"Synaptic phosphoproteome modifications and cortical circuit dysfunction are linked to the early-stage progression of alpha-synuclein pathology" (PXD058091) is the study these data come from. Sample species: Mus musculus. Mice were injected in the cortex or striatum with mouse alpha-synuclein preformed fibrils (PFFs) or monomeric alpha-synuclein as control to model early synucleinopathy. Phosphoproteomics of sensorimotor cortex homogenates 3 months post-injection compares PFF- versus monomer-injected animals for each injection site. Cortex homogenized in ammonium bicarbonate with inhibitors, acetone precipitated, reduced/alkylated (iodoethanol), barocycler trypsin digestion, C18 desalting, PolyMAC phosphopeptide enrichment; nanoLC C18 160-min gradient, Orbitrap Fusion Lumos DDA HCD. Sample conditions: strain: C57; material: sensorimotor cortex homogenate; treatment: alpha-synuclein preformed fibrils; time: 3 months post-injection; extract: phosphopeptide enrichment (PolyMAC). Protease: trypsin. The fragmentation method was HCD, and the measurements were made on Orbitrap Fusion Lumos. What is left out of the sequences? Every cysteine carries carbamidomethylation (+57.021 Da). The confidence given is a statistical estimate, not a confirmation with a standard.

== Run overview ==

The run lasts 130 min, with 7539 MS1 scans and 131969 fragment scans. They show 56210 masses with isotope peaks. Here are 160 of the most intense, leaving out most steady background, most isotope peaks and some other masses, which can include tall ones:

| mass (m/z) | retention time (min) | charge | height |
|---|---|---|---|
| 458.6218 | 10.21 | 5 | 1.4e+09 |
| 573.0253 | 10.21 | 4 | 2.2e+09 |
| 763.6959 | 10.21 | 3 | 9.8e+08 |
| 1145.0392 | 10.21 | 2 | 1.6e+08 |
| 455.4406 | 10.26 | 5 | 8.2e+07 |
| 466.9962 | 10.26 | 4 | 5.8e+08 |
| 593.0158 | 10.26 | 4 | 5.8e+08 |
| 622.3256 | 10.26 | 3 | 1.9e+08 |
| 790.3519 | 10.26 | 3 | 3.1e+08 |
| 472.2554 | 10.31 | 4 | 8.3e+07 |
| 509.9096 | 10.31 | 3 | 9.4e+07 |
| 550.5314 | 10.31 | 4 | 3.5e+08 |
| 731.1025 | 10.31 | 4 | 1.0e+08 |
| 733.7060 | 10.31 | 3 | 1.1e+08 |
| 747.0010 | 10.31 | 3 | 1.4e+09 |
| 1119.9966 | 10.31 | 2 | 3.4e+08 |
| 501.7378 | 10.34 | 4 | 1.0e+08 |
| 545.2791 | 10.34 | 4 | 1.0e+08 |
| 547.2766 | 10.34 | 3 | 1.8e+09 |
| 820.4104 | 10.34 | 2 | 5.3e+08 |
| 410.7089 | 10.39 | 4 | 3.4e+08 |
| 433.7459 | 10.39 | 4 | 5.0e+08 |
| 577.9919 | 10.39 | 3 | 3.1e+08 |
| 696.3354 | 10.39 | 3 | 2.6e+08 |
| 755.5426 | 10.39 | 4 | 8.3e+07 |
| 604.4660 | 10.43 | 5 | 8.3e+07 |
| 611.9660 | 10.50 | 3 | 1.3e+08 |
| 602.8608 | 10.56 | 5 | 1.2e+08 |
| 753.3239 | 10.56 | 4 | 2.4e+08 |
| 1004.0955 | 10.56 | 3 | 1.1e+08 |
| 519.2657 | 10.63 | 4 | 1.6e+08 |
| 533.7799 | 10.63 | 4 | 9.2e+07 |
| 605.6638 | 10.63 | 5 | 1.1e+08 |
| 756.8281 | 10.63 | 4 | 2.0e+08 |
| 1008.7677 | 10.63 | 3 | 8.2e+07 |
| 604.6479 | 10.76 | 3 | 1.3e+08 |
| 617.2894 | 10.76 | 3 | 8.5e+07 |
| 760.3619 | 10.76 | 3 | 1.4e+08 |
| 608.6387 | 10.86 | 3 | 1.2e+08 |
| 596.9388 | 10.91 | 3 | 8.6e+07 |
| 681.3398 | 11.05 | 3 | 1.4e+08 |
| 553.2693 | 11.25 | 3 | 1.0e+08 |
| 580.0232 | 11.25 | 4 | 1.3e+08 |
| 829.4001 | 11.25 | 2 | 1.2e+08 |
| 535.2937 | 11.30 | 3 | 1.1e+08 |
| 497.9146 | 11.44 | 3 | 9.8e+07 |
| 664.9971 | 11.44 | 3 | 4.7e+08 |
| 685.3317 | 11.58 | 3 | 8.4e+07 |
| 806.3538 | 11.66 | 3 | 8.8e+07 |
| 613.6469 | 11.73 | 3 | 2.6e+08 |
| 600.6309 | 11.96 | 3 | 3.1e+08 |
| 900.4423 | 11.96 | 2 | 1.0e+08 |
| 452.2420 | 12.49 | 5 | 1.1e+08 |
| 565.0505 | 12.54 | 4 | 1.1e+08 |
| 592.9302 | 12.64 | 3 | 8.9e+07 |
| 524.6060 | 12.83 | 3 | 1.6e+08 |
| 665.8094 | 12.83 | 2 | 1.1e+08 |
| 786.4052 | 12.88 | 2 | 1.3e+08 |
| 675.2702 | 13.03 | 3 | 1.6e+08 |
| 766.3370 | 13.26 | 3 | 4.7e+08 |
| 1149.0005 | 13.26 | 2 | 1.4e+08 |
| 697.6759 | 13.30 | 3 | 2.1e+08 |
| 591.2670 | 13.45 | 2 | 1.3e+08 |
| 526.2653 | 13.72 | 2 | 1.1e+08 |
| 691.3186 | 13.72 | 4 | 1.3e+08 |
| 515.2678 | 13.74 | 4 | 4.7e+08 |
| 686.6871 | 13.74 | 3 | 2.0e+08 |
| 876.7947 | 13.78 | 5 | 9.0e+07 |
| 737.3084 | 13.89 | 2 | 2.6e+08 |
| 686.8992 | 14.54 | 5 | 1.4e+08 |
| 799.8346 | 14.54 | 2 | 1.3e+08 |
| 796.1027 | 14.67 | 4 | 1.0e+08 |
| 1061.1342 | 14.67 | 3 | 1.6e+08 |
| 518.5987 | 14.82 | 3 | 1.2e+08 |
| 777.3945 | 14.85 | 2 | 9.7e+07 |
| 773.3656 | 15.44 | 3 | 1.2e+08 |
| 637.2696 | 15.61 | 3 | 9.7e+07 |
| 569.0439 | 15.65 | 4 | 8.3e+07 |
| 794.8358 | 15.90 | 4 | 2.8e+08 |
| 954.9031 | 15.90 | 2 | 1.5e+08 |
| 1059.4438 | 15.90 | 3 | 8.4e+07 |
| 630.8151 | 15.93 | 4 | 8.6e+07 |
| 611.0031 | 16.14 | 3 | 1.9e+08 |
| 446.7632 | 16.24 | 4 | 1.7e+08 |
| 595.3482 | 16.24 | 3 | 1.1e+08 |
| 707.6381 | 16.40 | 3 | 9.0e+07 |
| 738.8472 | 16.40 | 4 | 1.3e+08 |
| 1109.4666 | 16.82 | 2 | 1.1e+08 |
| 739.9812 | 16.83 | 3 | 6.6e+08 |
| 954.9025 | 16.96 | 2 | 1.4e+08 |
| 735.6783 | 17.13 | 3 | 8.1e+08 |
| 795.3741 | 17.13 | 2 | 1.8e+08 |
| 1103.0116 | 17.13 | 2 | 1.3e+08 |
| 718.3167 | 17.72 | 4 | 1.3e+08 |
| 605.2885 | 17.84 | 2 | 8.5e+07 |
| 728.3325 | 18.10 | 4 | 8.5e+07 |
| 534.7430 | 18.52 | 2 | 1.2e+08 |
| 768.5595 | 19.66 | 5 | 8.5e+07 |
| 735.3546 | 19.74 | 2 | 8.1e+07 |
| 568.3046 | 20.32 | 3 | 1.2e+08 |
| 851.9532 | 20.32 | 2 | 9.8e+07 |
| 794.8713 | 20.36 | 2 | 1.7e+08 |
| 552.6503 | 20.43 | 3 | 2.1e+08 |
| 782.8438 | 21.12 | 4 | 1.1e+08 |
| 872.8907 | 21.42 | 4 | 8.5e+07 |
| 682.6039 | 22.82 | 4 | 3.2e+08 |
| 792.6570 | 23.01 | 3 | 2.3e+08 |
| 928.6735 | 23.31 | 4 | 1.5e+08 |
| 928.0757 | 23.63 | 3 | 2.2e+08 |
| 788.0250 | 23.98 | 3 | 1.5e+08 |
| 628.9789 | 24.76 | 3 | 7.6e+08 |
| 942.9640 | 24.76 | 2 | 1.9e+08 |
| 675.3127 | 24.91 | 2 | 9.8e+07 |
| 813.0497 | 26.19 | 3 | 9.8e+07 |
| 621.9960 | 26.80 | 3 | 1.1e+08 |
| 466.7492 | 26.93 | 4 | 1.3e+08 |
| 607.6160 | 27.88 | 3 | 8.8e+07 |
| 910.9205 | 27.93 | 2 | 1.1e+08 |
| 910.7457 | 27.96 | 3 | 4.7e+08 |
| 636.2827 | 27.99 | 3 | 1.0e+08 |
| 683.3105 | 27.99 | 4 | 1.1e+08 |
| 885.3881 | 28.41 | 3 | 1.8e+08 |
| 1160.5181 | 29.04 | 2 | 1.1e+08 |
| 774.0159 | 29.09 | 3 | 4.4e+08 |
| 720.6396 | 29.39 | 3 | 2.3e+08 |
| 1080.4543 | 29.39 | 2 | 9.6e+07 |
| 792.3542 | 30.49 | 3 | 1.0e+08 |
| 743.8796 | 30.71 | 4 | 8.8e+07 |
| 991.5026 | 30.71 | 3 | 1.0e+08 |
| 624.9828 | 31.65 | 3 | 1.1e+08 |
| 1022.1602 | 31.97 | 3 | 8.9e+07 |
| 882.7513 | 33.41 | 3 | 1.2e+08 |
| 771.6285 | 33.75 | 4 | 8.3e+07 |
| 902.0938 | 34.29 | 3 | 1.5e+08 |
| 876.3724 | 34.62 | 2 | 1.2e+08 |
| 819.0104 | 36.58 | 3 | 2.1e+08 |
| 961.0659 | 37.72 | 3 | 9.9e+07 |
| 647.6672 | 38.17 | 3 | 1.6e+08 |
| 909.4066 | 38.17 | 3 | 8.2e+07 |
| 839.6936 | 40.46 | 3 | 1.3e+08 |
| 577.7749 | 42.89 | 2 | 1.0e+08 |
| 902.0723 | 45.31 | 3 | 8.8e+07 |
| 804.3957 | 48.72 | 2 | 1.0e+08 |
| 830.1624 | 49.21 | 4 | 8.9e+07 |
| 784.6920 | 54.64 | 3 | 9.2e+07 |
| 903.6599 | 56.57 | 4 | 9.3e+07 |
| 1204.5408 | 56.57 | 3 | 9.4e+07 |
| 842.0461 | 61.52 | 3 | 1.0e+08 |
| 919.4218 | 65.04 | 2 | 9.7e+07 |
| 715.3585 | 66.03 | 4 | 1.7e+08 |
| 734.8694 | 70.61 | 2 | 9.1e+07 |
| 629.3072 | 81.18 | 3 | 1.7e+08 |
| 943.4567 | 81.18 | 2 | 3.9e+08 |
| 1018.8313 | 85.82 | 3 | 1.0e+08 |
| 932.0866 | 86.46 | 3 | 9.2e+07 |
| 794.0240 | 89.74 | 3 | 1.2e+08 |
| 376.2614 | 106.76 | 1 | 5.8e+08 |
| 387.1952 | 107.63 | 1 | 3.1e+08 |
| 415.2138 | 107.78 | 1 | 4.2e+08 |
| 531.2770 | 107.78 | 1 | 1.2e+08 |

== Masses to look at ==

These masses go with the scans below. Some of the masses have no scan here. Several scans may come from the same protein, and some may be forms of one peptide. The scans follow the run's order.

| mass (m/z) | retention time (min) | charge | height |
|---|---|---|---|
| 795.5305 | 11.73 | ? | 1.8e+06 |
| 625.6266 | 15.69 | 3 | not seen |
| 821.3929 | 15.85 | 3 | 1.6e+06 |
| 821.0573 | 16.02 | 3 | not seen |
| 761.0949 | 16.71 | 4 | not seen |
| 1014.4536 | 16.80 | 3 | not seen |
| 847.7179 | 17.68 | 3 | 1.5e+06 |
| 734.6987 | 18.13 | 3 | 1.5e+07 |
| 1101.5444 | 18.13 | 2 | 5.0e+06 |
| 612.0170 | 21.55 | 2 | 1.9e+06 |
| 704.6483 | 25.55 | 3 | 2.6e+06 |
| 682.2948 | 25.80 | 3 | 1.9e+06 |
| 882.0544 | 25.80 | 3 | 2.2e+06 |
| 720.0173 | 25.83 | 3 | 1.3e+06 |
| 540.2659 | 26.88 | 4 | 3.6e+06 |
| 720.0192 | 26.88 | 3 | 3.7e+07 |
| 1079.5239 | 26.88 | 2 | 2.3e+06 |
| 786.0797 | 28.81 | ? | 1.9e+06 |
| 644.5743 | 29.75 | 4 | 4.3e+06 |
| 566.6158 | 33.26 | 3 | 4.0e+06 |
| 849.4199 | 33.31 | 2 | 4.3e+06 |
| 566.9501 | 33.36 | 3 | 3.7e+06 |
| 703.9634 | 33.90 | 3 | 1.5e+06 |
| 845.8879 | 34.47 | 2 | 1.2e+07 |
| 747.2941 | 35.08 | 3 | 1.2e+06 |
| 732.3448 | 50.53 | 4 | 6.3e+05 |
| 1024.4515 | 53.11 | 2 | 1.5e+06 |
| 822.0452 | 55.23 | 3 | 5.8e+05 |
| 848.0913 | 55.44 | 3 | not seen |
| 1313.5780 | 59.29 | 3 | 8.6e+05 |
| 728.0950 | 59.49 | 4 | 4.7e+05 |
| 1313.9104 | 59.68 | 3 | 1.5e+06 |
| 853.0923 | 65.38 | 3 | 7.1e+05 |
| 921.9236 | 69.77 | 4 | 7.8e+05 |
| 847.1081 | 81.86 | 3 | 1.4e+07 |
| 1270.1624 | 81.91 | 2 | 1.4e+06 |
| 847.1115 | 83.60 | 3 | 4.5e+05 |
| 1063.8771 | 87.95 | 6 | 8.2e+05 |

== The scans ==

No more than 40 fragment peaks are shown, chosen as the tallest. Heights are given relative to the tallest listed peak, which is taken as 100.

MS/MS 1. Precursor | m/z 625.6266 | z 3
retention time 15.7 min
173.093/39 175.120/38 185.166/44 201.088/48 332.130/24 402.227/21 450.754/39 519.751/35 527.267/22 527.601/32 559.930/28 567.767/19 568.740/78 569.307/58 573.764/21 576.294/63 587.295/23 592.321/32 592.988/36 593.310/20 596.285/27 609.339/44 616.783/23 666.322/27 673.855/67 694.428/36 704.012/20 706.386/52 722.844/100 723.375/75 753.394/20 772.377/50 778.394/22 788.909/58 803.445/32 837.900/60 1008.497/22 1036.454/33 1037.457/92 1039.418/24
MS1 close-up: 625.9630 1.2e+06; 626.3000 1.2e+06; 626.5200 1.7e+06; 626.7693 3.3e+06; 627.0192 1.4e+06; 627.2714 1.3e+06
Proposed peptide: AEMVSTNIRHS(ph)PPAER (favoured); alternatively AEMVST(ph)NIRHSPPAER (outside chance)
Interpreted peaks (best match): 175.12: y1 +R, 569.31: y5, 722.84: y12 2+, 772.38: y13 2+ +V, 837.90: y14 2+ +M, 201.09: b2 +AE, 332.13: b3 +M, 673.86: y12-H3PO4 2+, 788.91: y14-H3PO4 2+, 173.09: a2

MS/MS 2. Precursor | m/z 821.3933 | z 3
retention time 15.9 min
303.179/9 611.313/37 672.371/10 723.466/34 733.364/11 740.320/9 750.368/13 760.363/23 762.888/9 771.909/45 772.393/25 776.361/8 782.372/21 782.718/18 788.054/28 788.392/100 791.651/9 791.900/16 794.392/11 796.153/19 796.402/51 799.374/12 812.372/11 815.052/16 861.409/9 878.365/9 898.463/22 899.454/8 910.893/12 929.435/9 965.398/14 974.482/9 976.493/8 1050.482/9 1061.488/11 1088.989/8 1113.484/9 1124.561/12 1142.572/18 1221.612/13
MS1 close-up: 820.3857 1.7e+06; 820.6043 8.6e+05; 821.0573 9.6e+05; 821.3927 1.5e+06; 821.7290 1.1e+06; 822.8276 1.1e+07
Proposed peptide: KTSN(deam)SVEKTPS(ph)PPEPEPAGTAQK via the M+1 peak (uncertain)
Interpreted peaks: 672.37: y7, 898.46: y9 +PE, 1124.56: y11 +PE, 1221.61: y12 +P, 611.31: y12 2+, 976.49: b9, 1142.57: b11-H3PO4, 733.36: b14-H3PO4 2+, 788.39: parent-H3PO4 3+, 815.05: parent-H2O 3+

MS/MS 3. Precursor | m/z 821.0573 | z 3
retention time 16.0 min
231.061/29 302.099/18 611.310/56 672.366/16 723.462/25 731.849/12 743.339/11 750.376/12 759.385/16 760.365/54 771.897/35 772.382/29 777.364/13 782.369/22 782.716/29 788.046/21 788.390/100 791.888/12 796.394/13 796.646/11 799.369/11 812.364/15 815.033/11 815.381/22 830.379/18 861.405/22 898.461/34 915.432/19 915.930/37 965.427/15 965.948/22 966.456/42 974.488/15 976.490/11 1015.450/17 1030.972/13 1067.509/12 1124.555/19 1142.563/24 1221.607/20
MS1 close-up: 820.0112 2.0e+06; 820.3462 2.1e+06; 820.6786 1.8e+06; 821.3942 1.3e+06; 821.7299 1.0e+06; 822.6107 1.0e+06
Proposed peptide: KTSN(deam)SVEKTPS(ph)PPEPEPAGTAQK (favoured)
Interpreted peaks: 672.37: y7, 898.46: y9 +PE, 1124.56: y11 +PE, 1221.61: y12 +P, 611.31: y12 2+, 743.34: y14 2+ +PS(ph), 976.49: b9, 1067.51: y21-H3PO4 2+, 1142.56: b11-H3PO4, 788.39: parent-H3PO4 3+, 815.38: parent-NH3 3+

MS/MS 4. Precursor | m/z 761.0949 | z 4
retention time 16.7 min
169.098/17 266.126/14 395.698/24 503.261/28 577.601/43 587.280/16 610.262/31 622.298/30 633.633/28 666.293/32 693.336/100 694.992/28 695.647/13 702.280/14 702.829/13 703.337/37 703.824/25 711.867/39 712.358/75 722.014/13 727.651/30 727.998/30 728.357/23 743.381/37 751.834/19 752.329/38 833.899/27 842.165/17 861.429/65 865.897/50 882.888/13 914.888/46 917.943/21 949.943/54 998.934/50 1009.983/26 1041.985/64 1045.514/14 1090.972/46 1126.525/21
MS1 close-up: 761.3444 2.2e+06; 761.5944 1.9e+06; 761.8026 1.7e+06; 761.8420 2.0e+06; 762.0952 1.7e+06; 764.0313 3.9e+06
Proposed peptide: GHAPSTAAPAPSPAPM(ox)S(ph)SSVQSDEERQPR (outside chance); alternatively GHAPSTAAPAPSPAPM(ox)SS(ph)SVQSDEERQPR (outside chance); alternatively GHAPSTAAPAPSPAPM(ox)SSSVQS(ph)DEERQPR (outside chance); alternatively GHAPSTAAPAPSPAPM(ox)SSS(ph)VQSDEERQPR (outside chance)
Interpreted peaks (best match): 914.89: y15 2+, 610.26: y15 3+, 998.93: y17 2+ +PA, 666.29: y17 3+, 1090.97: y19 2+ +PS, 727.65: y19 3+, 266.13: b3 +GHA, 622.30: b7, 693.34: b8 +A, 395.70: b9 2+ +P, 861.43: b10 +A, 1045.51: b12 +PS, 1126.53: y9-H2O, 865.90: y15-H3PO4 2+, 882.89: y15-CH4SO 2+, 949.94: y17-H3PO4 2+, 1041.99: y19-H3PO4 2+, 169.10: int. AP

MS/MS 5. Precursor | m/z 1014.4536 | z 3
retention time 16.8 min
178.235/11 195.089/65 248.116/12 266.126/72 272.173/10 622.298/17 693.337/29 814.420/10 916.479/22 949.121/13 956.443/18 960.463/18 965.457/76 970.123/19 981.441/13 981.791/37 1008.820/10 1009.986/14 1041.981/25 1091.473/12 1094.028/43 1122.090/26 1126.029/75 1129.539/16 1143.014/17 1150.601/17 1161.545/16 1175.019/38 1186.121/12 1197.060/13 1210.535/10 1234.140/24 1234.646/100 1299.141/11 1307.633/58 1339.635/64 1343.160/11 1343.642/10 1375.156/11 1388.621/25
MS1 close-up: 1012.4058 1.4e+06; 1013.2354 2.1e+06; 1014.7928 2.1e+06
Proposed peptide: GHAPSTAAPAPSPAPM(ox)SSS(ph)VQSDEERQPR (outside chance); alternatively GHAPSTAAPAPSPAPM(ox)SSSVQS(ph)DEERQPR (outside chance); alternatively GHAPSTAAPAPSPAPM(ox)S(ph)SSVQSDEERQPR (outside chance); alternatively GHAPSTAAPAPSPAPM(ox)SS(ph)SVQSDEERQPR (outside chance)
Interpreted peaks (best match): 272.17: y2 +PR, 814.42: y6, 1175.02: y21 2+, 1210.54: y22 2+ +A, 1388.62: y26 2+, 195.09: b2 +GH, 266.13: b3 +A, 622.30: b7, 693.34: b8 +A, 1041.98: y19-H3PO4 2+, 1126.03: y21-H3PO4 2+, 1143.01: y21-CH4SO 2+, 1161.55: y22-H3PO4 2+, 1197.06: y23-H3PO4 2+, 1339.64: y26-H3PO4 2+, 1375.16: y27-H3PO4 2+, 248.12: b3-H2O, 981.79: parent-H3PO4 3+

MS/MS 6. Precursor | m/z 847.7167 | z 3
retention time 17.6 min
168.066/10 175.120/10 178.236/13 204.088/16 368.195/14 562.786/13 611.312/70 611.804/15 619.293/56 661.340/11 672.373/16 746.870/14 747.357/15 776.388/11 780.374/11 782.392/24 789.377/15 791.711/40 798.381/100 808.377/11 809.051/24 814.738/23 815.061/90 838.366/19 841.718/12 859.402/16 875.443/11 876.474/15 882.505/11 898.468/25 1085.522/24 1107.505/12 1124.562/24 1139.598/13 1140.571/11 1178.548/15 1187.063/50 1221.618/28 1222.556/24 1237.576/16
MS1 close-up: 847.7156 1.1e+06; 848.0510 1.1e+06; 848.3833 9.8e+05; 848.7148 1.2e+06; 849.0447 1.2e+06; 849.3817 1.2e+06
Proposed peptide: KTS(ph)N(deam)S(ph)VEKTPSPPEPEPAGTAQK (outside chance); alternatively KTSNSVEKT(ph)PS(ph)PPEPEPAGTAQK via the M+1 peak (outside chance)
Interpreted peaks (best match): 672.37: y7, 898.47: y9 +PE, 1124.56: y11 +PE, 562.79: y11 2+, 1221.62: y12 +P, 611.31: y12 2+, 1107.51: y21-H3PO4 2+, 815.06: parent-H3PO4 3+, 841.72: parent-H2O 3+

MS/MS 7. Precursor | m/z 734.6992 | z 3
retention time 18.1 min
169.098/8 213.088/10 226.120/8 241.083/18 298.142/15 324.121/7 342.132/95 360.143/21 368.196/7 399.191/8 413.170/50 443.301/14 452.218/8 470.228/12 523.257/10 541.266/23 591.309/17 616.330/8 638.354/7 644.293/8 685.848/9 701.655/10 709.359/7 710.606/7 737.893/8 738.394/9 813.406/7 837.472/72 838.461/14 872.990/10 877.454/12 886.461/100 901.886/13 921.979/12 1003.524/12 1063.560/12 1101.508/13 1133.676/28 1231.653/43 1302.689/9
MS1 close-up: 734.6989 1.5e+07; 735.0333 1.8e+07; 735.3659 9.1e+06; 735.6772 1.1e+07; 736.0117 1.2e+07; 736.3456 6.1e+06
Proposed peptide: (ac)-SETAPAETAAPAPVEKS(ph)PAKK (probable)
Interpreted peaks: 443.30: y4, 738.39: y6 +KS(ph), 1063.56: y9 +PVE, 1231.65: y11 +PA, 616.33: y11 2+, 1302.69: y12 +A, 737.89: y14 2+ +TA, 886.46: y17 2+ +PAE, 921.98: y18 2+ +A, 360.14: b3 +(ac)-SET, 1133.68: y11-H3PO4, 837.47: y17-H3PO4 2+, 877.45: y17-H2O 2+, 872.99: y18-H3PO4 2+, 241.08: b2-H2O, 342.13: b3-H2O, 413.17: b4-H2O, 169.10: int. AP, 298.14: int. PAE, 399.19: int. ETAP, 470.23: int. PAETA, 541.27: int. PAETAA

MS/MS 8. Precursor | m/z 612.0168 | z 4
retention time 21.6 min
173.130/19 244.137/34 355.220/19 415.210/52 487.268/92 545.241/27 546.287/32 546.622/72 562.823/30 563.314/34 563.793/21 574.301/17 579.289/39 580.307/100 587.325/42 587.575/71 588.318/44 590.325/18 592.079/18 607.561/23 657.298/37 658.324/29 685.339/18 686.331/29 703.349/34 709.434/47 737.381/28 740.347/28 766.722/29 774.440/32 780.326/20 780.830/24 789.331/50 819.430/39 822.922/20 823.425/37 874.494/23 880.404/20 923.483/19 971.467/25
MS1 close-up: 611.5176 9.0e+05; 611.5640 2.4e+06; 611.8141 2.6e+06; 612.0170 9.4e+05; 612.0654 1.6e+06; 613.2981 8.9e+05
Proposed peptide: ERDSGLEDGRES(ph)PSFDTPSQR (probable)
Interpreted peaks: 487.27: y4, 244.14: y4 2+, 588.32: y5 +T, 703.35: y6 +D, 545.24: b5, 658.32: b6 +L, 685.34: y6-H2O, 686.33: y6-NH3, 657.30: b12-H3PO4 2+, 789.33: b14-H2O 2+, 880.40: b16-H3PO4 2+

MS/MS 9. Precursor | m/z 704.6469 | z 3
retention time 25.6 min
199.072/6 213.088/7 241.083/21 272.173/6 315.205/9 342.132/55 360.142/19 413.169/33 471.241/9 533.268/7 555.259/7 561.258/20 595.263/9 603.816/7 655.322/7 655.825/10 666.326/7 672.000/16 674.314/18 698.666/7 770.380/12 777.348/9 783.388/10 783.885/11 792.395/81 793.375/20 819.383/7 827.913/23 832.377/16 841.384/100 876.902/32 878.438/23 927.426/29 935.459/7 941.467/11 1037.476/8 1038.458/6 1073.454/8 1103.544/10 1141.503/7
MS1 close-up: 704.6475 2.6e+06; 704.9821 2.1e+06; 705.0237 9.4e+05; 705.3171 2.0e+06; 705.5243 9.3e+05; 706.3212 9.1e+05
Proposed peptide: S(ph)ETAPAETAAPAPVEKS(ph)PAK (uncertain); alternatively SET(ph)APAETAAPAPVEKS(ph)PAK (outside chance)
Interpreted peaks (best match): 315.21: y3 +PAK, 935.46: y8, 1103.54: y10 +PA, 199.07: b2-H3PO4, 672.00: parent-H3PO4 3+

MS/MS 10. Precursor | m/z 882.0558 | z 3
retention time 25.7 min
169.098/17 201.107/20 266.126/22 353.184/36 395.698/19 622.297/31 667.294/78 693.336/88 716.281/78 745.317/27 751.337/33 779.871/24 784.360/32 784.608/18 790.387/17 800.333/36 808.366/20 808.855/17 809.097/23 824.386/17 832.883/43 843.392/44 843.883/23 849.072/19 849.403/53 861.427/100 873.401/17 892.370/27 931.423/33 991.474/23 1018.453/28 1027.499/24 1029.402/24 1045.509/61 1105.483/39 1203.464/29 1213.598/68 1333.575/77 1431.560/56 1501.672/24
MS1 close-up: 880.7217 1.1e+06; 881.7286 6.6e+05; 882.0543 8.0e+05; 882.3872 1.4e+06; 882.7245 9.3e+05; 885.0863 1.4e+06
Proposed peptide: GHAPSTAAPAPSPAPMSSSVQS(ph)DEER (probable)
Interpreted peaks: 1029.40: y8, 1203.46: y10 +SS, 1431.56: y12 +PM, 716.28: y12 2+, 800.33: y14 2+ +PA, 892.37: y16 2+ +PS, 266.13: b3 +GHA, 622.30: b7, 693.34: b8 +A, 790.39: b9 +P, 395.70: b9 2+, 861.43: b10 +A, 1045.51: b12 +PS, 1213.60: b14 +PA, 745.32: y6-H3PO4, 931.42: y8-H3PO4, 1018.45: y9-H3PO4, 1105.48: y10-H3PO4, 1333.58: y12-H3PO4, 667.29: y12-H3PO4 2+, 1501.67: y14-H3PO4, 751.34: y14-H3PO4 2+, 843.39: y16-H3PO4 2+, 1027.50: b12-H2O, 849.40: parent-H3PO4 3+, 169.10: int. AP, 353.18: int. PAPS

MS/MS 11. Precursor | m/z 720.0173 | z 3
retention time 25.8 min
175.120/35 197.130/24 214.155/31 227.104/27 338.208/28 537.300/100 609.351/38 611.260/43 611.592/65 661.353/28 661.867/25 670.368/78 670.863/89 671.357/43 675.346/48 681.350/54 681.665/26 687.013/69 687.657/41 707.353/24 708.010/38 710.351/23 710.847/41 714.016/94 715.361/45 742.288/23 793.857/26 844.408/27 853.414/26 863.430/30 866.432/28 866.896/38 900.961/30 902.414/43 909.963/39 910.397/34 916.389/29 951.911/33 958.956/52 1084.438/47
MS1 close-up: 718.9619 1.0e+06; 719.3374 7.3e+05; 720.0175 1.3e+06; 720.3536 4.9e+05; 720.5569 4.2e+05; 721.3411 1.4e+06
Proposed peptide: QLLAEQVSSHTTSS(ph)PLHSR (uncertain); alternatively QLLAEQVS(ph)SHTTSSPLHSR (outside chance); alternatively QLLAEQVSS(ph)HTTSSPLHSR (outside chance); alternatively QLLAEQVSSHTTS(ph)SPLHSR (outside chance)
Interpreted peaks (best match): 175.12: y1 +R, 609.35: y5, 866.90: y15 2+, 902.41: y16 2+ +A, 958.96: y17 2+ +L, 793.86: y14-NH3 2+, 909.96: y17-H3PO4 2+, 338.21: b3-NH3, 214.16: a2, 714.02: parent-H2O 3+

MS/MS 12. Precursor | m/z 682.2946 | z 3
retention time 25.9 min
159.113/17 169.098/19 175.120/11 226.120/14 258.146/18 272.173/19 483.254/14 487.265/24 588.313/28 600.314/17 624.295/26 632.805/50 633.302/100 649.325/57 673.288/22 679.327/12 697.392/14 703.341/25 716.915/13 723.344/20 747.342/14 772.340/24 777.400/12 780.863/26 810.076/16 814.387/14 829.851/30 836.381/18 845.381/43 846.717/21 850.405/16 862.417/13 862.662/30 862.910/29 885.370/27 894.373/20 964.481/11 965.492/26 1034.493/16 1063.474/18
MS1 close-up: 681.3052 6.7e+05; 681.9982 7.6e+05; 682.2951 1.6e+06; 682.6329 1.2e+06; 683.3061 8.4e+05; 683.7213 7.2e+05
Against scan 8, this peptide measures about 400.18 Da lighter. The peaks in common include that scan's y4, y5 and y6. Moved by the same mass: that scan's b6 to 258.15 (b3 here).
Proposed peptide: SGLEDGRES(ph)PSFDTPSQR (secure)
Interpreted peaks: 175.12: y1 +R, 487.27: y4 +PSQ, 588.31: y5 +T, 703.34: y6 +D, 850.41: y7 +F, 1034.49: y9 +PS, 772.34: y13 2+, 829.85: y14 2+ +D, 894.37: y15 2+ +E, 258.15: b3 +SGL, 723.34: y13-H3PO4 2+, 780.86: y14-H3PO4 2+, 845.38: y15-H3PO4 2+, 885.37: y15-H2O 2+

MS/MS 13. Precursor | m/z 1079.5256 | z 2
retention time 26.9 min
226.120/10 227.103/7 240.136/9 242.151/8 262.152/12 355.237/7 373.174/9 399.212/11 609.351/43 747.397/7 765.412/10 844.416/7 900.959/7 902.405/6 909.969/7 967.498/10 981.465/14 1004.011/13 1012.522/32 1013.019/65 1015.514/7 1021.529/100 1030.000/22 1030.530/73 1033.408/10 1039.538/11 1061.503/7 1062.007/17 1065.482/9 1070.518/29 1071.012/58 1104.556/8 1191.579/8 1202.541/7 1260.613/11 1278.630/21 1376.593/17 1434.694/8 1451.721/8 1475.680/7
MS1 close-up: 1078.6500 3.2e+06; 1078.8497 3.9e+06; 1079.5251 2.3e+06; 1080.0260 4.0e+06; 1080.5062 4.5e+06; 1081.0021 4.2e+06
Proposed peptide: QLLAEQVSSHTTSS(ph)PLHSR (probable)
Interpreted peaks: 262.15: y2 +SR, 399.21: y3 +H, 609.35: y5 +PL, 1065.48: y9, 1202.54: y10 +H, 1376.59: y12 +SS, 1475.68: y13 +V, 902.41: y16 2+ +AEQ, 242.15: b2 +QL, 355.24: b3 +L, 967.50: y9-H3PO4, 1104.56: y10-H3PO4, 1191.58: y11-H3PO4, 909.97: y17-H3PO4 2+, 765.41: b7-NH3, 1278.63: b12-NH3, 1451.72: b14-H3PO4, 1030.53: parent-H3PO4 2+, 1070.52: parent-H2O 2+, 1071.01: parent-NH3 2+

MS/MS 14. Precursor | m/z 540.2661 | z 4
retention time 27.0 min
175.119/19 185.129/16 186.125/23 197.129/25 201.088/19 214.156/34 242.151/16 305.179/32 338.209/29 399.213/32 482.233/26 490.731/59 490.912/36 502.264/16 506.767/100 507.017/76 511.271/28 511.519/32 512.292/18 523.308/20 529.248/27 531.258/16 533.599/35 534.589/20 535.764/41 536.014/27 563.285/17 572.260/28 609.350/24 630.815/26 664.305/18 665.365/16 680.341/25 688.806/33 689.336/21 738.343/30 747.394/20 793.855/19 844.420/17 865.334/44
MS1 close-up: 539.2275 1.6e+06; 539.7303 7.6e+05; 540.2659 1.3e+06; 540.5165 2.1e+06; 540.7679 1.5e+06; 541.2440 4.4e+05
Proposed peptide: QLLAEQVSSHTTSS(ph)PLHSR (uncertain); alternatively QLLAEQVSSHTTS(ph)SPLHSR (outside chance); alternatively QLLAEQVSS(ph)HTTSSPLHSR (outside chance); alternatively QLLAEQVS(ph)SHTTSSPLHSR (outside chance)
Interpreted peaks (best match): 175.12: y1 +R, 399.21: y3 +HS, 512.29: y4 +L, 609.35: y5 +P, 305.18: y5 2+, 688.81: y12 2+, 738.34: y13 2+ +V, 242.15: b2 +QL, 793.86: y14-NH3 2+, 338.21: b3-NH3, 665.37: b6-H2O, 214.16: a2, 535.76: parent-H2O 4+, 536.01: parent-NH3 4+

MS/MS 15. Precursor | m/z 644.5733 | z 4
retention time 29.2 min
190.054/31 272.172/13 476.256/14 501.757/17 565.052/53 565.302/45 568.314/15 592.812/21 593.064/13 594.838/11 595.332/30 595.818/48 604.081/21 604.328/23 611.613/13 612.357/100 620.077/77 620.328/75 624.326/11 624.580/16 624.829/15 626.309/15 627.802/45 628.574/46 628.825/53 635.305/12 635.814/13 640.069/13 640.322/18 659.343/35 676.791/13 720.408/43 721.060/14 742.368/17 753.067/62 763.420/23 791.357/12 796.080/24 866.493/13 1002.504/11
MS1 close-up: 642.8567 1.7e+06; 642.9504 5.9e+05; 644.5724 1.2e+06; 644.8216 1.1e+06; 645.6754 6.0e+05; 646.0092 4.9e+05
Proposed peptide: (ac)-M(ox)EPALGSERRS(ph)PPGPGVPRPPPR (favoured); alternatively (ac)-M(ox)EPALGS(ph)ERRSPPGPGVPRPPPR (outside chance)
Interpreted peaks (best match): 272.17: y2 +PR, 612.36: y12 2+, 568.31: y15 3+ +RRS(ph), 659.34: y18 3+ +GSE, 753.07: y21 3+ +PAL, 565.05: y21 4+, 796.08: y22 3+ +E, 190.05: b1 +(ac)-M(ox), 676.79: b11 2+, 627.80: b11-H3PO4 2+, 620.08: parent-H3PO4 4+, 628.57: parent-CH4SO 4+, 640.07: parent-H2O 4+, 565.30: y21 4+ M+1, 620.33: parent-H3PO4 4+ M+1, 628.83: parent-CH4SO 4+ M+1, 640.32: parent-H2O 4+ M+1

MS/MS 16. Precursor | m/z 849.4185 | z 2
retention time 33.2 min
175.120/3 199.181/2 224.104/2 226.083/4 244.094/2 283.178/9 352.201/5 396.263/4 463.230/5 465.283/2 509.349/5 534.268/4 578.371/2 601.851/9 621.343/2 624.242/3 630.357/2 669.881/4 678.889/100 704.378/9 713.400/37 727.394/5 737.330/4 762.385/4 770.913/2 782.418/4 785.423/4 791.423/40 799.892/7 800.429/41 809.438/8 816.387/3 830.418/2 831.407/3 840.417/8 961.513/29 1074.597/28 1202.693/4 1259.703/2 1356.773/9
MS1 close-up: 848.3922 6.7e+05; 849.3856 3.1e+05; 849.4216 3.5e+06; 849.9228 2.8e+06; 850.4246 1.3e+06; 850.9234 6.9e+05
Proposed peptide: SSS(ph)PGKLLGSGLAGGSSR (secure)
Interpreted peaks: 175.12: y1 +R, 463.23: y5, 534.27: y6 +A, 704.38: y8 +GL, 961.51: y11 +LGS, 1074.60: y12 +L, 1202.69: y13 +K, 601.85: y13 2+, 1259.70: y14 +G, 630.36: y14 2+, 1356.77: y15 +P, 678.89: y15 2+, 762.39: y16 2+ +S(ph), 624.24: b6, 737.33: b7 +L, 830.42: y10-H2O, 831.41: y10-NH3, 669.88: y15-H2O 2+, 713.40: y16-H3PO4 2+, 244.09: b3-H3PO4, 800.43: parent-H3PO4 2+, 840.42: parent-H2O 2+, 283.18: int. PGK, 396.26: int. PGKL, 509.35: int. PGKLL

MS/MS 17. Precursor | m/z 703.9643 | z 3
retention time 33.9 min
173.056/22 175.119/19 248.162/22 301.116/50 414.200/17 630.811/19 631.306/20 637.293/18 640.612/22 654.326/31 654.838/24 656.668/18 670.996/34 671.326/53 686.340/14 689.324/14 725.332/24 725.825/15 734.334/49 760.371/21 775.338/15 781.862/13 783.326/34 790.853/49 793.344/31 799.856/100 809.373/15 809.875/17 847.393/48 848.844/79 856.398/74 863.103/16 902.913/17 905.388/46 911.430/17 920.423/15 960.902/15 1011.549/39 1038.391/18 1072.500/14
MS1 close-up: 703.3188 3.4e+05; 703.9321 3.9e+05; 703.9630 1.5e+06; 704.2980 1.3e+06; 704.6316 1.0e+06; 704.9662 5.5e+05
Proposed peptide: GDQLMNRQEFS(ph)SEEMTK (uncertain); alternatively GDQLMNRQEFSS(ph)EEMTK (uncertain)
Interpreted peaks (best match): 248.16: y2 +TK, 637.29: y5 +EEM, 1038.39: y8 +FS(ph)S, 783.33: y12 2+, 848.84: y13 2+ +M, 905.39: y14 2+ +L, 173.06: b2 +GD, 301.12: b3 +Q, 414.20: b4 +L, 1072.50: b9, 793.34: y7-H3PO4, 734.33: y12-H3PO4 2+, 799.86: y13-H3PO4 2+, 856.40: y14-H3PO4 2+, 920.42: y15-H3PO4 2+, 960.90: y15-NH3 2+

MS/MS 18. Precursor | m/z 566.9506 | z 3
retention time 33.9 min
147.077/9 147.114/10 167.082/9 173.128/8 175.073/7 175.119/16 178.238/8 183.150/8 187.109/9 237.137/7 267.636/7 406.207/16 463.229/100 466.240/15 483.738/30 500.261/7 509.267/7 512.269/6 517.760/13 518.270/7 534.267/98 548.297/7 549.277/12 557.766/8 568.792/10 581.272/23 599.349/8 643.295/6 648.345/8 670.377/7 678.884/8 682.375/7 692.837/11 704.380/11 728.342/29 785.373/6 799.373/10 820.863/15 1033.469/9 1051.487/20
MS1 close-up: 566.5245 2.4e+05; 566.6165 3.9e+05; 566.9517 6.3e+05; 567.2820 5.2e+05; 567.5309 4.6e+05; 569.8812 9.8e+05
Proposed peptide: SSS(ph)PGKLLGSGLAGGSSR via the M+1 peak (probable)
Interpreted peaks: 175.12: y1 +R, 406.21: y4 +GSS, 463.23: y5 +G, 534.27: y6 +A, 267.64: y6 2+, 704.38: y8 +GL, 678.88: y15 2+, 175.07: b2 +SS, 1051.49: b11, 670.38: y15-NH3 2+, 1033.47: b11-H2O, 147.08: a2

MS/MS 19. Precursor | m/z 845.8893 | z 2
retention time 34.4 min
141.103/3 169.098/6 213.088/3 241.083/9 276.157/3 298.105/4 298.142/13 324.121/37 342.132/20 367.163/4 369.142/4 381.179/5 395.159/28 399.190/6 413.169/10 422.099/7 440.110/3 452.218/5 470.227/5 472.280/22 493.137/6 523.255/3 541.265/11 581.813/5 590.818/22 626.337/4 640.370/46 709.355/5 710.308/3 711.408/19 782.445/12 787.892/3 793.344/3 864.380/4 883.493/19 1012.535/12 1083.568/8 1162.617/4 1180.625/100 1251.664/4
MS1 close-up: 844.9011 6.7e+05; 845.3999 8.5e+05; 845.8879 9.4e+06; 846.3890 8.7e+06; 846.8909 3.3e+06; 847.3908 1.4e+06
Proposed peptide: (ac)-S(ph)ETAPAETAAPAPVEK (secure)
Interpreted peaks: 276.16: y2 +EK, 472.28: y4 +PV, 640.37: y6 +PA, 711.41: y7 +A, 782.45: y8 +A, 883.49: y9 +T, 1012.54: y10 +E, 1083.57: y11 +A, 1180.63: y12 +P, 590.82: y12 2+, 1251.66: y13 +A, 626.34: y13 2+, 440.11: b3 +(ac)-S(ph)ET, 1162.62: y12-H2O, 581.81: y12-H2O 2+, 241.08: b2-H3PO4, 342.13: b3-H3PO4, 422.10: b3-H2O, 413.17: b4-H3PO4, 493.14: b4-H2O, 710.31: b7-H3PO4, 141.10: int. AP-CO, 169.10: int. AP, 298.14: int. PAE, 399.19: int. ETAP, 470.23: int. PAETA, 541.27: int. PAETAA

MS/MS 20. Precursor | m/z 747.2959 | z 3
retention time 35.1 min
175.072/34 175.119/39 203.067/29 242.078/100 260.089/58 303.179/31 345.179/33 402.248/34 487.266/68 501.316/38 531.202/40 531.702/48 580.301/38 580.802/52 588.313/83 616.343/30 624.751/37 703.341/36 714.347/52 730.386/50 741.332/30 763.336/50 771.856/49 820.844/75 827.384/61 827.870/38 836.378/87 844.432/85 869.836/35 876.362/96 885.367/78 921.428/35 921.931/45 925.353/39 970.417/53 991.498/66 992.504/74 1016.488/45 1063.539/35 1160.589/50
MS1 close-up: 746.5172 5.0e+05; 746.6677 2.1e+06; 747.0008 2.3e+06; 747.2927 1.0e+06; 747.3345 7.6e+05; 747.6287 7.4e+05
Compared with scan 12, this peptide measures about 195.00 Da heavier. Recurring here: that scan's y1, y4, y5 and y6. Shifted by that mass, divided by the ion's charge: scan 12's y13 2+ to 869.84 (y14 2+ here).
Proposed peptide: DSGLEDGRES(ph)PS(ph)FDTPSQR (secure)
Interpreted peaks: 175.12: y1 +R, 303.18: y2 +Q, 487.27: y4 +PS, 588.31: y5 +T, 703.34: y6 +D, 869.84: y14 2+, 203.07: b2 +DS, 260.09: b3 +G, 1016.49: y9-H3PO4, 763.34: y13-H3PO4 2+, 820.84: y14-H3PO4 2+, 885.37: y15-H3PO4 2+, 925.35: y15-H2O 2+, 970.42: y17-H3PO4 2+, 242.08: b3-H2O, 175.07: a2

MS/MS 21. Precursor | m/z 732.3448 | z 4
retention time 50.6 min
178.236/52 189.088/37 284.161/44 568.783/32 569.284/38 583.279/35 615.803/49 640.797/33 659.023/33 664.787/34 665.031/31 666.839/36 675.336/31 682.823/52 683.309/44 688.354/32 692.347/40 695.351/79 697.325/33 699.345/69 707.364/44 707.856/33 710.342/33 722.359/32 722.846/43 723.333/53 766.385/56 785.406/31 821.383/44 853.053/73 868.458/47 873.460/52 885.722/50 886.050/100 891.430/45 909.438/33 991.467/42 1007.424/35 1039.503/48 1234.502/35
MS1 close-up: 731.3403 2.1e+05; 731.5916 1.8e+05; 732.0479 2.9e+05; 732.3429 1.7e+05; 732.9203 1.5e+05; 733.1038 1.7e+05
Proposed peptide: TSLPQHVM(ox)EPPVGAAAAGTSGSS(ph)LDSFSK via the M+1 peak (uncertain); alternatively TSLPQHVM(ox)EPPVGAAAAGTSGS(ph)SLDSFSK via the M+1 peak (outside chance)
Interpreted peaks (best match): 583.28: y5, 1007.42: y9, 189.09: b2 +TS, 1039.50: b9, 568.78: b10 2+ +P, 666.84: b12 2+ +PV, 695.35: b13 2+ +G, 766.39: b15 2+ +AA, 909.44: y9-H3PO4, 1234.50: y12-H2O, 284.16: b3-H2O, 722.36: b14-NH3 2+, 569.28: b10 2+ M+1

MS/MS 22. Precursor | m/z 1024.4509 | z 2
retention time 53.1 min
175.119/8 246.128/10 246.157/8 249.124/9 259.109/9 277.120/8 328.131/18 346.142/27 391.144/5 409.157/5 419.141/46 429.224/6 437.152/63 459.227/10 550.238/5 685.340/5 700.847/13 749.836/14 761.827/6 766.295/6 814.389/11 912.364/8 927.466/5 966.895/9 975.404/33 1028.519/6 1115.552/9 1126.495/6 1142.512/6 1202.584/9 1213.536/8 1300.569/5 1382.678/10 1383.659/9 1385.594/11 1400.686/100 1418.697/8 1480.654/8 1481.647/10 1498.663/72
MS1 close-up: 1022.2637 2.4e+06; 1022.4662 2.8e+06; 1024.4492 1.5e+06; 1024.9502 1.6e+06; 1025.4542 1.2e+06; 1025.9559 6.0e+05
Proposed peptide: EFCIPTSSTIEQQNS(ph)AR (secure)
Interpreted peaks: 175.12: y1 +R, 246.16: y2 +A, 912.36: y7, 1126.50: y9 +TI, 1213.54: y10 +S, 1300.57: y11 +S, 1498.66: y13 +PT, 749.84: y13 2+, 277.12: b2 +EF, 437.15: b3 +C, 550.24: b4 +I, 429.22: y4-H3PO4, 685.34: y6-H3PO4, 766.30: y6-NH3, 814.39: y7-H3PO4, 927.47: y8-H3PO4, 1028.52: y9-H3PO4, 1115.55: y10-H3PO4, 1202.58: y11-H3PO4, 1400.69: y13-H3PO4, 1480.65: y13-H2O, 1481.65: y13-NH3, 700.85: y13-H3PO4 2+, 259.11: b2-H2O, 419.14: b3-H2O, 249.12: a2, 409.16: a3

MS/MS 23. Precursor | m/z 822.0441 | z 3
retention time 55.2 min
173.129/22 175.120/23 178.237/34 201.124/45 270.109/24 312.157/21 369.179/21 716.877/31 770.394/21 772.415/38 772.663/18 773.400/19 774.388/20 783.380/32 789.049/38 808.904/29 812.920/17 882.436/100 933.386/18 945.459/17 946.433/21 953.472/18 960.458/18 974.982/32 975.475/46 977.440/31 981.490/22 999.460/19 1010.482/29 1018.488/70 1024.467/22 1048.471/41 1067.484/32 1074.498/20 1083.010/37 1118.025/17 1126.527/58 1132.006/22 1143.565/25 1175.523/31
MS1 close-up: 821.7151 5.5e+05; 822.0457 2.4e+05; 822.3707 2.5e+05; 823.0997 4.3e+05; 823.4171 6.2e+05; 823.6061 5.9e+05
Proposed peptide: ISESGQFS(ph)DGLEDRGLLESSTR via the M+1 peak (probable)
Interpreted peaks: 175.12: y1 +R, 716.88: y13 2+, 774.39: y14 2+ +D, 1067.48: y19 2+, 1132.01: y20 2+ +E, 1175.52: y21 2+ +S, 201.12: b2 +IS, 808.90: y15-H3PO4 2+, 882.44: y16-H3PO4 2+, 974.98: y18-H3PO4 2+, 1018.49: y19-H3PO4 2+, 1083.01: y20-H3PO4 2+, 1126.53: y21-H3PO4 2+, 312.16: b3-H2O, 173.13: a2, 789.05: parent-H3PO4 3+

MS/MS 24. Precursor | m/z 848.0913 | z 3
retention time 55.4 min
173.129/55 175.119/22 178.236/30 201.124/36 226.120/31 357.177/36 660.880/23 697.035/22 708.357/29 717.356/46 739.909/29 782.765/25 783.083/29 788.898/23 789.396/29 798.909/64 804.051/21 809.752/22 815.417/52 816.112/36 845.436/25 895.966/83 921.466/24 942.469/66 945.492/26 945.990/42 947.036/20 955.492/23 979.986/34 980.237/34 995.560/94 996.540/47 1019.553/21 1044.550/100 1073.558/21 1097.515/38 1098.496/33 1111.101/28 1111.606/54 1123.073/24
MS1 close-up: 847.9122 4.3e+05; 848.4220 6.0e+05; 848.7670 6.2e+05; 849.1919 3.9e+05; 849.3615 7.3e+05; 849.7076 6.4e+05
Proposed peptide: SLSS(ph)PTVTLSAPLEGAKDS(ph)PIRR (favoured); alternatively SLS(ph)SPTVTLSAPLEGAKDS(ph)PIRR (outside chance)
Interpreted peaks (best match): 175.12: y1 +R, 708.36: y5, 788.90: y14 2+, 845.44: y15 2+ +L, 895.97: y16 2+ +T, 945.49: y17 2+ +V, 1044.55: y19 2+ +PT, 201.12: b2 +SL, 660.88: y12-H3PO4 2+, 739.91: y14-H3PO4 2+, 947.04: y18-H3PO4 2+, 995.56: y19-H3PO4 2+, 357.18: b4-H3PO4, 1097.52: b21-H2O 2+, 173.13: a2, 815.42: parent-H3PO4 3+, 789.40: y14 2+ M+1, 945.99: y17 2+ M+1

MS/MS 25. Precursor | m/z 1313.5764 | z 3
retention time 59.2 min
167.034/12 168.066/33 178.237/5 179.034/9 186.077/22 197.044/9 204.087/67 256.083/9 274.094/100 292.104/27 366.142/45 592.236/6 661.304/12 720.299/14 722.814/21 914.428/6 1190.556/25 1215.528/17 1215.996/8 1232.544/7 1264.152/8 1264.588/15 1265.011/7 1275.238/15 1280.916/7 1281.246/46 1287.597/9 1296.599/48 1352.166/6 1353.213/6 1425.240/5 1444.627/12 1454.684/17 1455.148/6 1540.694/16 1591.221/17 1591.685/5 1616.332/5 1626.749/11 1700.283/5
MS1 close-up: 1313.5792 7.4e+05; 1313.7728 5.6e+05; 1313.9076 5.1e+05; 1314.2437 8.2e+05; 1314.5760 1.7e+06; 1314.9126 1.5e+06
Proposed peptide: MS(ph)LEFATGDSTQPNGGLSHTGTPKPPGVQMDQPCCR (outside chance); alternatively MSLEFATGDS(ph)TQPNGGLSHTGTPKPPGVQMDQPCCR (outside chance); alternatively MSLEFATGDST(ph)QPNGGLSHTGTPKPPGVQMDQPCCR (outside chance)
Interpreted peaks (best match): 592.24: y4, 720.30: y5 +Q, 1444.63: y12, 722.81: y12 2+, 914.43: y16 2+, 1190.56: y22 2+, 1296.60: b25 2+, 1287.60: y24-NH3 2+, 661.30: b6-H3PO4, 1280.92: parent-H3PO4 3+

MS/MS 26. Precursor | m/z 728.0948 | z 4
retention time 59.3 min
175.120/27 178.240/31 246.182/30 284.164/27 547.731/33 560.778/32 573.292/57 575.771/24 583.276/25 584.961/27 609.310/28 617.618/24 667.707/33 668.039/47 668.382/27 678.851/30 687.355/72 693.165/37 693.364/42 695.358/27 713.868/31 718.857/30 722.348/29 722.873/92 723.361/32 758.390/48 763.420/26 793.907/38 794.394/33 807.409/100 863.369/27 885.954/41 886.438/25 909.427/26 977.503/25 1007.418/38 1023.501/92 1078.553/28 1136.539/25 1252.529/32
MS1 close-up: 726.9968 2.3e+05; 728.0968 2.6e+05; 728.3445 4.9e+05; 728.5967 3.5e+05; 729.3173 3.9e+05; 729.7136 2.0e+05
Proposed peptide: TSLPQHVMEPPVGAAAAGTSGSS(ph)LDSFSK (uncertain); alternatively TSLPQHVMEPPVGAAAAGTSGS(ph)SLDSFSK (outside chance); alternatively TSLPQHVMEPPVGAAAAGTSGSSLDSFS(ph)K (outside chance); alternatively TSLPQHVMEPPVGAAAAGTSGSSLDS(ph)FSK (outside chance)
Interpreted peaks (best match): 583.28: y5, 863.37: y7 +S(ph)L, 1007.42: y9 +GS, 547.73: y10 2+ +S, 1252.53: y12 +GT, 763.42: b7, 1023.50: b9 +ME, 560.78: b10 2+ +P, 609.31: b11 2+ +P, 687.36: b13 2+ +VG, 722.87: b14 2+ +A, 758.39: b15 2+ +A, 793.91: b16 2+ +A, 909.43: y9-H3PO4, 284.16: b3-H2O, 678.85: b13-NH3 2+, 713.87: b14-H2O 2+

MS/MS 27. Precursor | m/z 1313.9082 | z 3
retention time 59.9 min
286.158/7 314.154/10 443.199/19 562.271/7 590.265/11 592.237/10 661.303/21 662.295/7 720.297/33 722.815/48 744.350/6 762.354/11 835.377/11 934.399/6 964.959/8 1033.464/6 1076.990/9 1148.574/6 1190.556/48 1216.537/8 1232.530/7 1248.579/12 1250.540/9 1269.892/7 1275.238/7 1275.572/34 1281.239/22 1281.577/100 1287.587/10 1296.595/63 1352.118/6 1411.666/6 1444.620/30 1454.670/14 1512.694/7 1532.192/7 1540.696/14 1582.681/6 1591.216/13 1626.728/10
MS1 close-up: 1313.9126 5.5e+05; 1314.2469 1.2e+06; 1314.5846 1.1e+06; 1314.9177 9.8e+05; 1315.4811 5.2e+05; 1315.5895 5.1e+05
Proposed peptide: MSLEFAT(ph)GDSTQPN(deam)GGLSHTGTPKPPGVQMDQPCCR (probable)
Interpreted peaks: 592.24: y4, 720.30: y5 +Q, 1444.62: y12, 722.82: y12 2+, 964.96: y17 2+, 1076.99: y19 2+ +SH, 1190.56: y22 2+ +GGL, 1296.60: y24 2+ +PN(deam), 1454.67: y27 2+ +STQ, 1540.70: y29 2+ +GD, 1287.59: y24-H2O 2+, 1352.12: y25-NH3 2+, 1532.19: y29-NH3 2+, 314.15: b3-H2O, 443.20: b4-H2O, 590.27: b5-H2O, 661.30: b6-H2O, 762.35: b7-H3PO4, 934.40: b9-H3PO4, 1250.54: b12-H3PO4, 1281.24: parent-H3PO4 3+

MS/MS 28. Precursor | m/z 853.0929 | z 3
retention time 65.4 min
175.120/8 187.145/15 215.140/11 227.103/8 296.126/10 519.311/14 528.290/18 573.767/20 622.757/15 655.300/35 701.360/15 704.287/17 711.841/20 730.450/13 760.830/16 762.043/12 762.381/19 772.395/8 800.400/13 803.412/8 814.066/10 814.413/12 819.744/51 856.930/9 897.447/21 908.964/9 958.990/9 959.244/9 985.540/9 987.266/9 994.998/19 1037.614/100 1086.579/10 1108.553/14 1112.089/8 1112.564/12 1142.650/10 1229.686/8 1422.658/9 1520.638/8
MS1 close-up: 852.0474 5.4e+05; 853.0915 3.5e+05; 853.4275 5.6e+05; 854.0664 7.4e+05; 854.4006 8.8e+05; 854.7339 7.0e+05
Proposed peptide: S(ph)ASTEATHEIHYIPSVLLGPQAR (outside chance); alternatively SAS(ph)TEATHEIHYIPSVLLGPQAR (outside chance); alternatively SAST(ph)EATHEIHYIPSVLLGPQAR (outside chance); alternatively SASTEAT(ph)HEIHYIPSVLLGPQAR (outside chance)
Interpreted peaks (best match): 175.12: y1 +R, 528.29: y5, 1037.61: y10, 519.31: y10 2+, 622.76: b11 2+, 704.29: b12 2+ +Y, 1520.64: b13 +I, 760.83: b13 2+, 573.77: b11-H3PO4 2+, 655.30: b12-H3PO4 2+, 1422.66: b13-H3PO4, 711.84: b13-H3PO4 2+, 995.00: b19-H3PO4 2+

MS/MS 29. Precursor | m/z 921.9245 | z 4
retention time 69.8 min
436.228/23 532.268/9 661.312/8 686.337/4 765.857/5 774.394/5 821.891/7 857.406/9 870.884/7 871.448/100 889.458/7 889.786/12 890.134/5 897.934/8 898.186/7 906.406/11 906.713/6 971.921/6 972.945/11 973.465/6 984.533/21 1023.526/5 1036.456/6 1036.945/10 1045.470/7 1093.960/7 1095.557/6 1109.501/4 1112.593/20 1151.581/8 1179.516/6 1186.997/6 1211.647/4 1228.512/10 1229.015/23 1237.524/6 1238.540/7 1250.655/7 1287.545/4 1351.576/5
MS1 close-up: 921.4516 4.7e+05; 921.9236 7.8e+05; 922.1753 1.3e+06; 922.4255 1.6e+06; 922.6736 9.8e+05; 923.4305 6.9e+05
Proposed peptide: KLEDAEKEEEQS(ph)MLAMEDEGTVQLPLEGHYR (probable)
Interpreted peaks: 532.27: y4, 661.31: y5 +E, 774.39: y6 +L, 871.45: y7 +P, 436.23: y7 2+, 984.53: y8 +L, 1112.59: y9 +Q, 1211.65: y10 +V, 686.34: b6, 870.88: b14 2+, 906.41: b15 2+ +A, 971.92: b16 2+ +M, 1036.46: b17 2+ +E, 1093.96: b18 2+ +D, 1187.00: b20 2+ +EG, 1237.52: b21 2+ +T, 1095.56: y9-NH3, 821.89: b14-H3PO4 2+, 857.41: b15-H3PO4 2+, 1109.50: b19-H3PO4 2+, 1228.51: b21-H2O 2+, 1229.02: b21-NH3 2+

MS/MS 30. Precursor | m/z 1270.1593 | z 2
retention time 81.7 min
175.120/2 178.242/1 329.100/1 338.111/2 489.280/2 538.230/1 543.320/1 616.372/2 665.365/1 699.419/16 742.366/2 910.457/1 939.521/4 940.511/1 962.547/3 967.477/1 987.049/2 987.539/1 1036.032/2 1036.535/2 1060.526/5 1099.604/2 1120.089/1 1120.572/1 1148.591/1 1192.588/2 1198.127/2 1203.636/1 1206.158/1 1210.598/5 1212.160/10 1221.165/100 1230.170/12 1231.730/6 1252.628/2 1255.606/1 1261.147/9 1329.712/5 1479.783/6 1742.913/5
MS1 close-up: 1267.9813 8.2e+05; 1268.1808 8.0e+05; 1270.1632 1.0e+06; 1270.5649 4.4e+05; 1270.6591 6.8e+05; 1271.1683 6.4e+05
Proposed peptide: GSVGPAPSLSELDLRPPS(ph)PINLSR (probable)
Interpreted peaks: 175.12: y1 +R, 489.28: y4 +NLS, 699.42: y6 +PI, 1060.53: y9 +PPS(ph), 1329.71: y11 +LR, 1036.03: y18 2+, 1120.09: y20 2+ +PA, 1148.59: y21 2+ +G, 1198.13: y22 2+ +V, 1210.60: b13, 1479.78: b15 +LR, 962.55: y9-H3PO4, 1231.73: y11-H3PO4, 987.05: y18-H3PO4 2+, 1099.60: y21-H3PO4 2+, 1192.59: b13-H2O, 1742.91: b18-H3PO4, 1221.17: parent-H3PO4 2+, 1261.15: parent-H2O 2+, 1036.54: y18 2+ M+1

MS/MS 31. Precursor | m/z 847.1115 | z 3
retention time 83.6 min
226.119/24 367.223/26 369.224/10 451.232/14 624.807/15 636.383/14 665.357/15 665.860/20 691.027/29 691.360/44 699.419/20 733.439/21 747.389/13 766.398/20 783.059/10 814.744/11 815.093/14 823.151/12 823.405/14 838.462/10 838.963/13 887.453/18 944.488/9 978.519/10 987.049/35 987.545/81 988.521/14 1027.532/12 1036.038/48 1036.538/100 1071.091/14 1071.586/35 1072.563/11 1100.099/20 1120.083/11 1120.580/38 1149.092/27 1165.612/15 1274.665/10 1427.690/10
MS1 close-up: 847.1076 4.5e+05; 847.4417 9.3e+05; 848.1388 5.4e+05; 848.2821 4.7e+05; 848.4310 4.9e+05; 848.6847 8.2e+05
The same neutral mass as scan 30, in a different charge state, but 2 min later. Recurring here: scan 30's y6, y18 2+ and y20 2+.
Proposed peptide: GSVGPAPSLSELDLRPPS(ph)PINLSR (uncertain)
Interpreted peaks: 699.42: y6, 665.36: y11 2+, 887.45: y15 2+, 1036.04: y18 2+ +PSL, 1120.08: y20 2+ +PA, 838.46: y15-H3PO4 2+, 987.05: y18-H3PO4 2+, 1027.53: y18-NH3 2+, 1071.09: y20-H3PO4 2+, 226.12: b3-H2O, 451.23: b6-H2O, 665.86: y11 2+ M+1, 838.96: y15-H3PO4 2+ M+1, 987.55: y18-H3PO4 2+ M+1, 1036.54: y18 2+ M+1

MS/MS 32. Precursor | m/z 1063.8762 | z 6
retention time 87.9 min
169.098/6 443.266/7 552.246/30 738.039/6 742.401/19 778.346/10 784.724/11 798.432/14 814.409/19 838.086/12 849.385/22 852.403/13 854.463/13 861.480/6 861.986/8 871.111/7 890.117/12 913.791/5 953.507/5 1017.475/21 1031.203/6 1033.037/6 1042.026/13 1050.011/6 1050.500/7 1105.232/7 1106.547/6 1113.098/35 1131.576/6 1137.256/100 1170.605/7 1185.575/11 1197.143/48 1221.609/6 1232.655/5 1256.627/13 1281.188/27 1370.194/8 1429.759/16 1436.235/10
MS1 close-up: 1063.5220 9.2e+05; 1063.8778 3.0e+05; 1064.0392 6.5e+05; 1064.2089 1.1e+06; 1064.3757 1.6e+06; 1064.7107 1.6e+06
Proposed peptide: unknown

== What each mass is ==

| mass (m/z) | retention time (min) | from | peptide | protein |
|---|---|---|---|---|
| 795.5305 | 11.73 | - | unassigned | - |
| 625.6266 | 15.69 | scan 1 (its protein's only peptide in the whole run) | AEMVSTNIRHS(ph)PPAER (site uncertain) | Camta1 (rests on one peptide) |
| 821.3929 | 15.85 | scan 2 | KTSN(deam)SVEKTPS(ph)PPEPEPAGTAQK via the M+1 peak (uncertain) | Bcas1, if the peptide is right |
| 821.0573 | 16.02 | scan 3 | KTSN(deam)SVEKTPS(ph)PPEPEPAGTAQK (uncertain) | Bcas1, if the peptide is right |
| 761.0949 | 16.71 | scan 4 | GHAPSTAAPAPSPAPM(ox)S(ph)SSVQSDEERQPR (site uncertain) | Tmem163 |
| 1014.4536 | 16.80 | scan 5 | GHAPSTAAPAPSPAPM(ox)SSS(ph)VQSDEERQPR (only a guess) | Tmem163, if the peptide is right |
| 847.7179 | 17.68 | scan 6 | KTS(ph)N(deam)S(ph)VEKTPSPPEPEPAGTAQK (only a guess) | Bcas1, if the peptide is right |
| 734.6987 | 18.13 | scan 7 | (ac)-SETAPAETAAPAPVEKS(ph)PAKK | H1-5 |
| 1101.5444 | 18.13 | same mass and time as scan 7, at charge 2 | (ac)-SETAPAETAAPAPVEKS(ph)PAKK | H1-5 |
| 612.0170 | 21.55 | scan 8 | ERDSGLEDGRES(ph)PSFDTPSQR | Slc4a10 |
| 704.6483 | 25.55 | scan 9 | S(ph)ETAPAETAAPAPVEKS(ph)PAK (only a guess) | H1-5, if the peptide is right |
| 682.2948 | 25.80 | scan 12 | SGLEDGRES(ph)PSFDTPSQR | Slc4a10 |
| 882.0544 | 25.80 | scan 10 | GHAPSTAAPAPSPAPMSSSVQS(ph)DEER | Tmem163 |
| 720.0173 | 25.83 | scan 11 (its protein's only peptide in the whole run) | QLLAEQVSSHTTSS(ph)PLHSR (only a guess) | Stx16, if the peptide is right (rests on one peptide) |
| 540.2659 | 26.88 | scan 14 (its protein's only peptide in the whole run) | QLLAEQVSSHTTSS(ph)PLHSR (only a guess) | Stx16, if the peptide is right (rests on one peptide) |
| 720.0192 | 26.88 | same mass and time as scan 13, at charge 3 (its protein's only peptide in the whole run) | QLLAEQVSSHTTSS(ph)PLHSR | Stx16 (rests on one peptide) |
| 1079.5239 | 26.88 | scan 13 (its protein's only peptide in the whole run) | QLLAEQVSSHTTSS(ph)PLHSR | Stx16 (rests on one peptide) |
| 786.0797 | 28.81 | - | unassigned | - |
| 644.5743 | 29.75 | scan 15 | (ac)-M(ox)EPALGSERRS(ph)PPGPGVPRPPPR (site uncertain) | Tmem163 |
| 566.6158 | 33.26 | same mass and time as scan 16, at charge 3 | SSS(ph)PGKLLGSGLAGGSSR | Clasp1 |
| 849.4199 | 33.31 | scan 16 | SSS(ph)PGKLLGSGLAGGSSR | Clasp1 |
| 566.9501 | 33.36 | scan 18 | SSS(ph)PGKLLGSGLAGGSSR via the M+1 peak | Clasp1 |
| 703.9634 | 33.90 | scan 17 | GDQLMNRQEFS(ph)SEEMTK (site uncertain) | Vcam1 |
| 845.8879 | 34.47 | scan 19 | (ac)-S(ph)ETAPAETAAPAPVEK | H1-5 |
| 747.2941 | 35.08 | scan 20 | DSGLEDGRES(ph)PS(ph)FDTPSQR | Slc4a10 |
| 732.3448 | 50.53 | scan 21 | TSLPQHVM(ox)EPPVGAAAAGTSGSS(ph)LDSFSK via the M+1 peak (uncertain) | Prrt3, if the peptide is right |
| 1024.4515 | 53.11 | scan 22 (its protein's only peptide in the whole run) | EFCIPTSSTIEQQNS(ph)AR | Oprm1 (rests on one peptide) |
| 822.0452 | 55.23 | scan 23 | ISESGQFS(ph)DGLEDRGLLESSTR via the M+1 peak | Tmem163 |
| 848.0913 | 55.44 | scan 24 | SLSS(ph)PTVTLSAPLEGAKDS(ph)PIRR (site uncertain) | Nedd4l |
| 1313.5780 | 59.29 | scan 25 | MS(ph)LEFATGDSTQPNGGLSHTGTPKPPGVQMDQPCCR (only a guess) | Sh3gl2, if the peptide is right |
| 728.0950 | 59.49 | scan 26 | TSLPQHVMEPPVGAAAAGTSGSS(ph)LDSFSK (site uncertain) | Prrt3 |
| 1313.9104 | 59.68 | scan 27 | MSLEFAT(ph)GDSTQPN(deam)GGLSHTGTPKPPGVQMDQPCCR | Sh3gl2 |
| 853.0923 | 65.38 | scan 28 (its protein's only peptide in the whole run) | S(ph)ASTEATHEIHYIPSVLLGPQAR (site uncertain) | Astn2 (rests on one peptide) |
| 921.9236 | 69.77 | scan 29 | KLEDAEKEEEQS(ph)MLAMEDEGTVQLPLEGHYR | Slc4a10 |
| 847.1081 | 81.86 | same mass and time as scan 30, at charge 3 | GSVGPAPSLSELDLRPPS(ph)PINLSR | Prrt3 |
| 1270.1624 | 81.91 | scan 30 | GSVGPAPSLSELDLRPPS(ph)PINLSR | Prrt3 |
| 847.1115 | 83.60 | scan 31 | GSVGPAPSLSELDLRPPS(ph)PINLSR (uncertain) | Prrt3, if the peptide is right |
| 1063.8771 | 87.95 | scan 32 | unassigned | - |

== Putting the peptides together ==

- Scans 4, 10, 15 and 23: 4 peptides of Transmembrane protein 163 (Tmem163, Q8C996). These scans cover residues 1-74 of its 288 residues. Scan 5 may belong here too.
- Scans 7 and 19: 2 peptides of Histone H1.5 (H1-5, P43276). These scans cover residues 2-22 of its 223 residues. Scan 9 may belong here too.
- Scans 8, 12, 20 and 29: 4 peptides of Sodium-driven chloride bicarbonate exchanger (Slc4a10, Q5DTL9). These scans cover residues 78-98 and 1046-1076 of its 1118 residues.
- Scans 26 and 30: 2 peptides of Proline-rich transmembrane protein 3 (Prrt3, Q6PE13). These scans cover residues 782-805 and 873-901 of its 971 residues. Scans 21 and 31 may belong here too.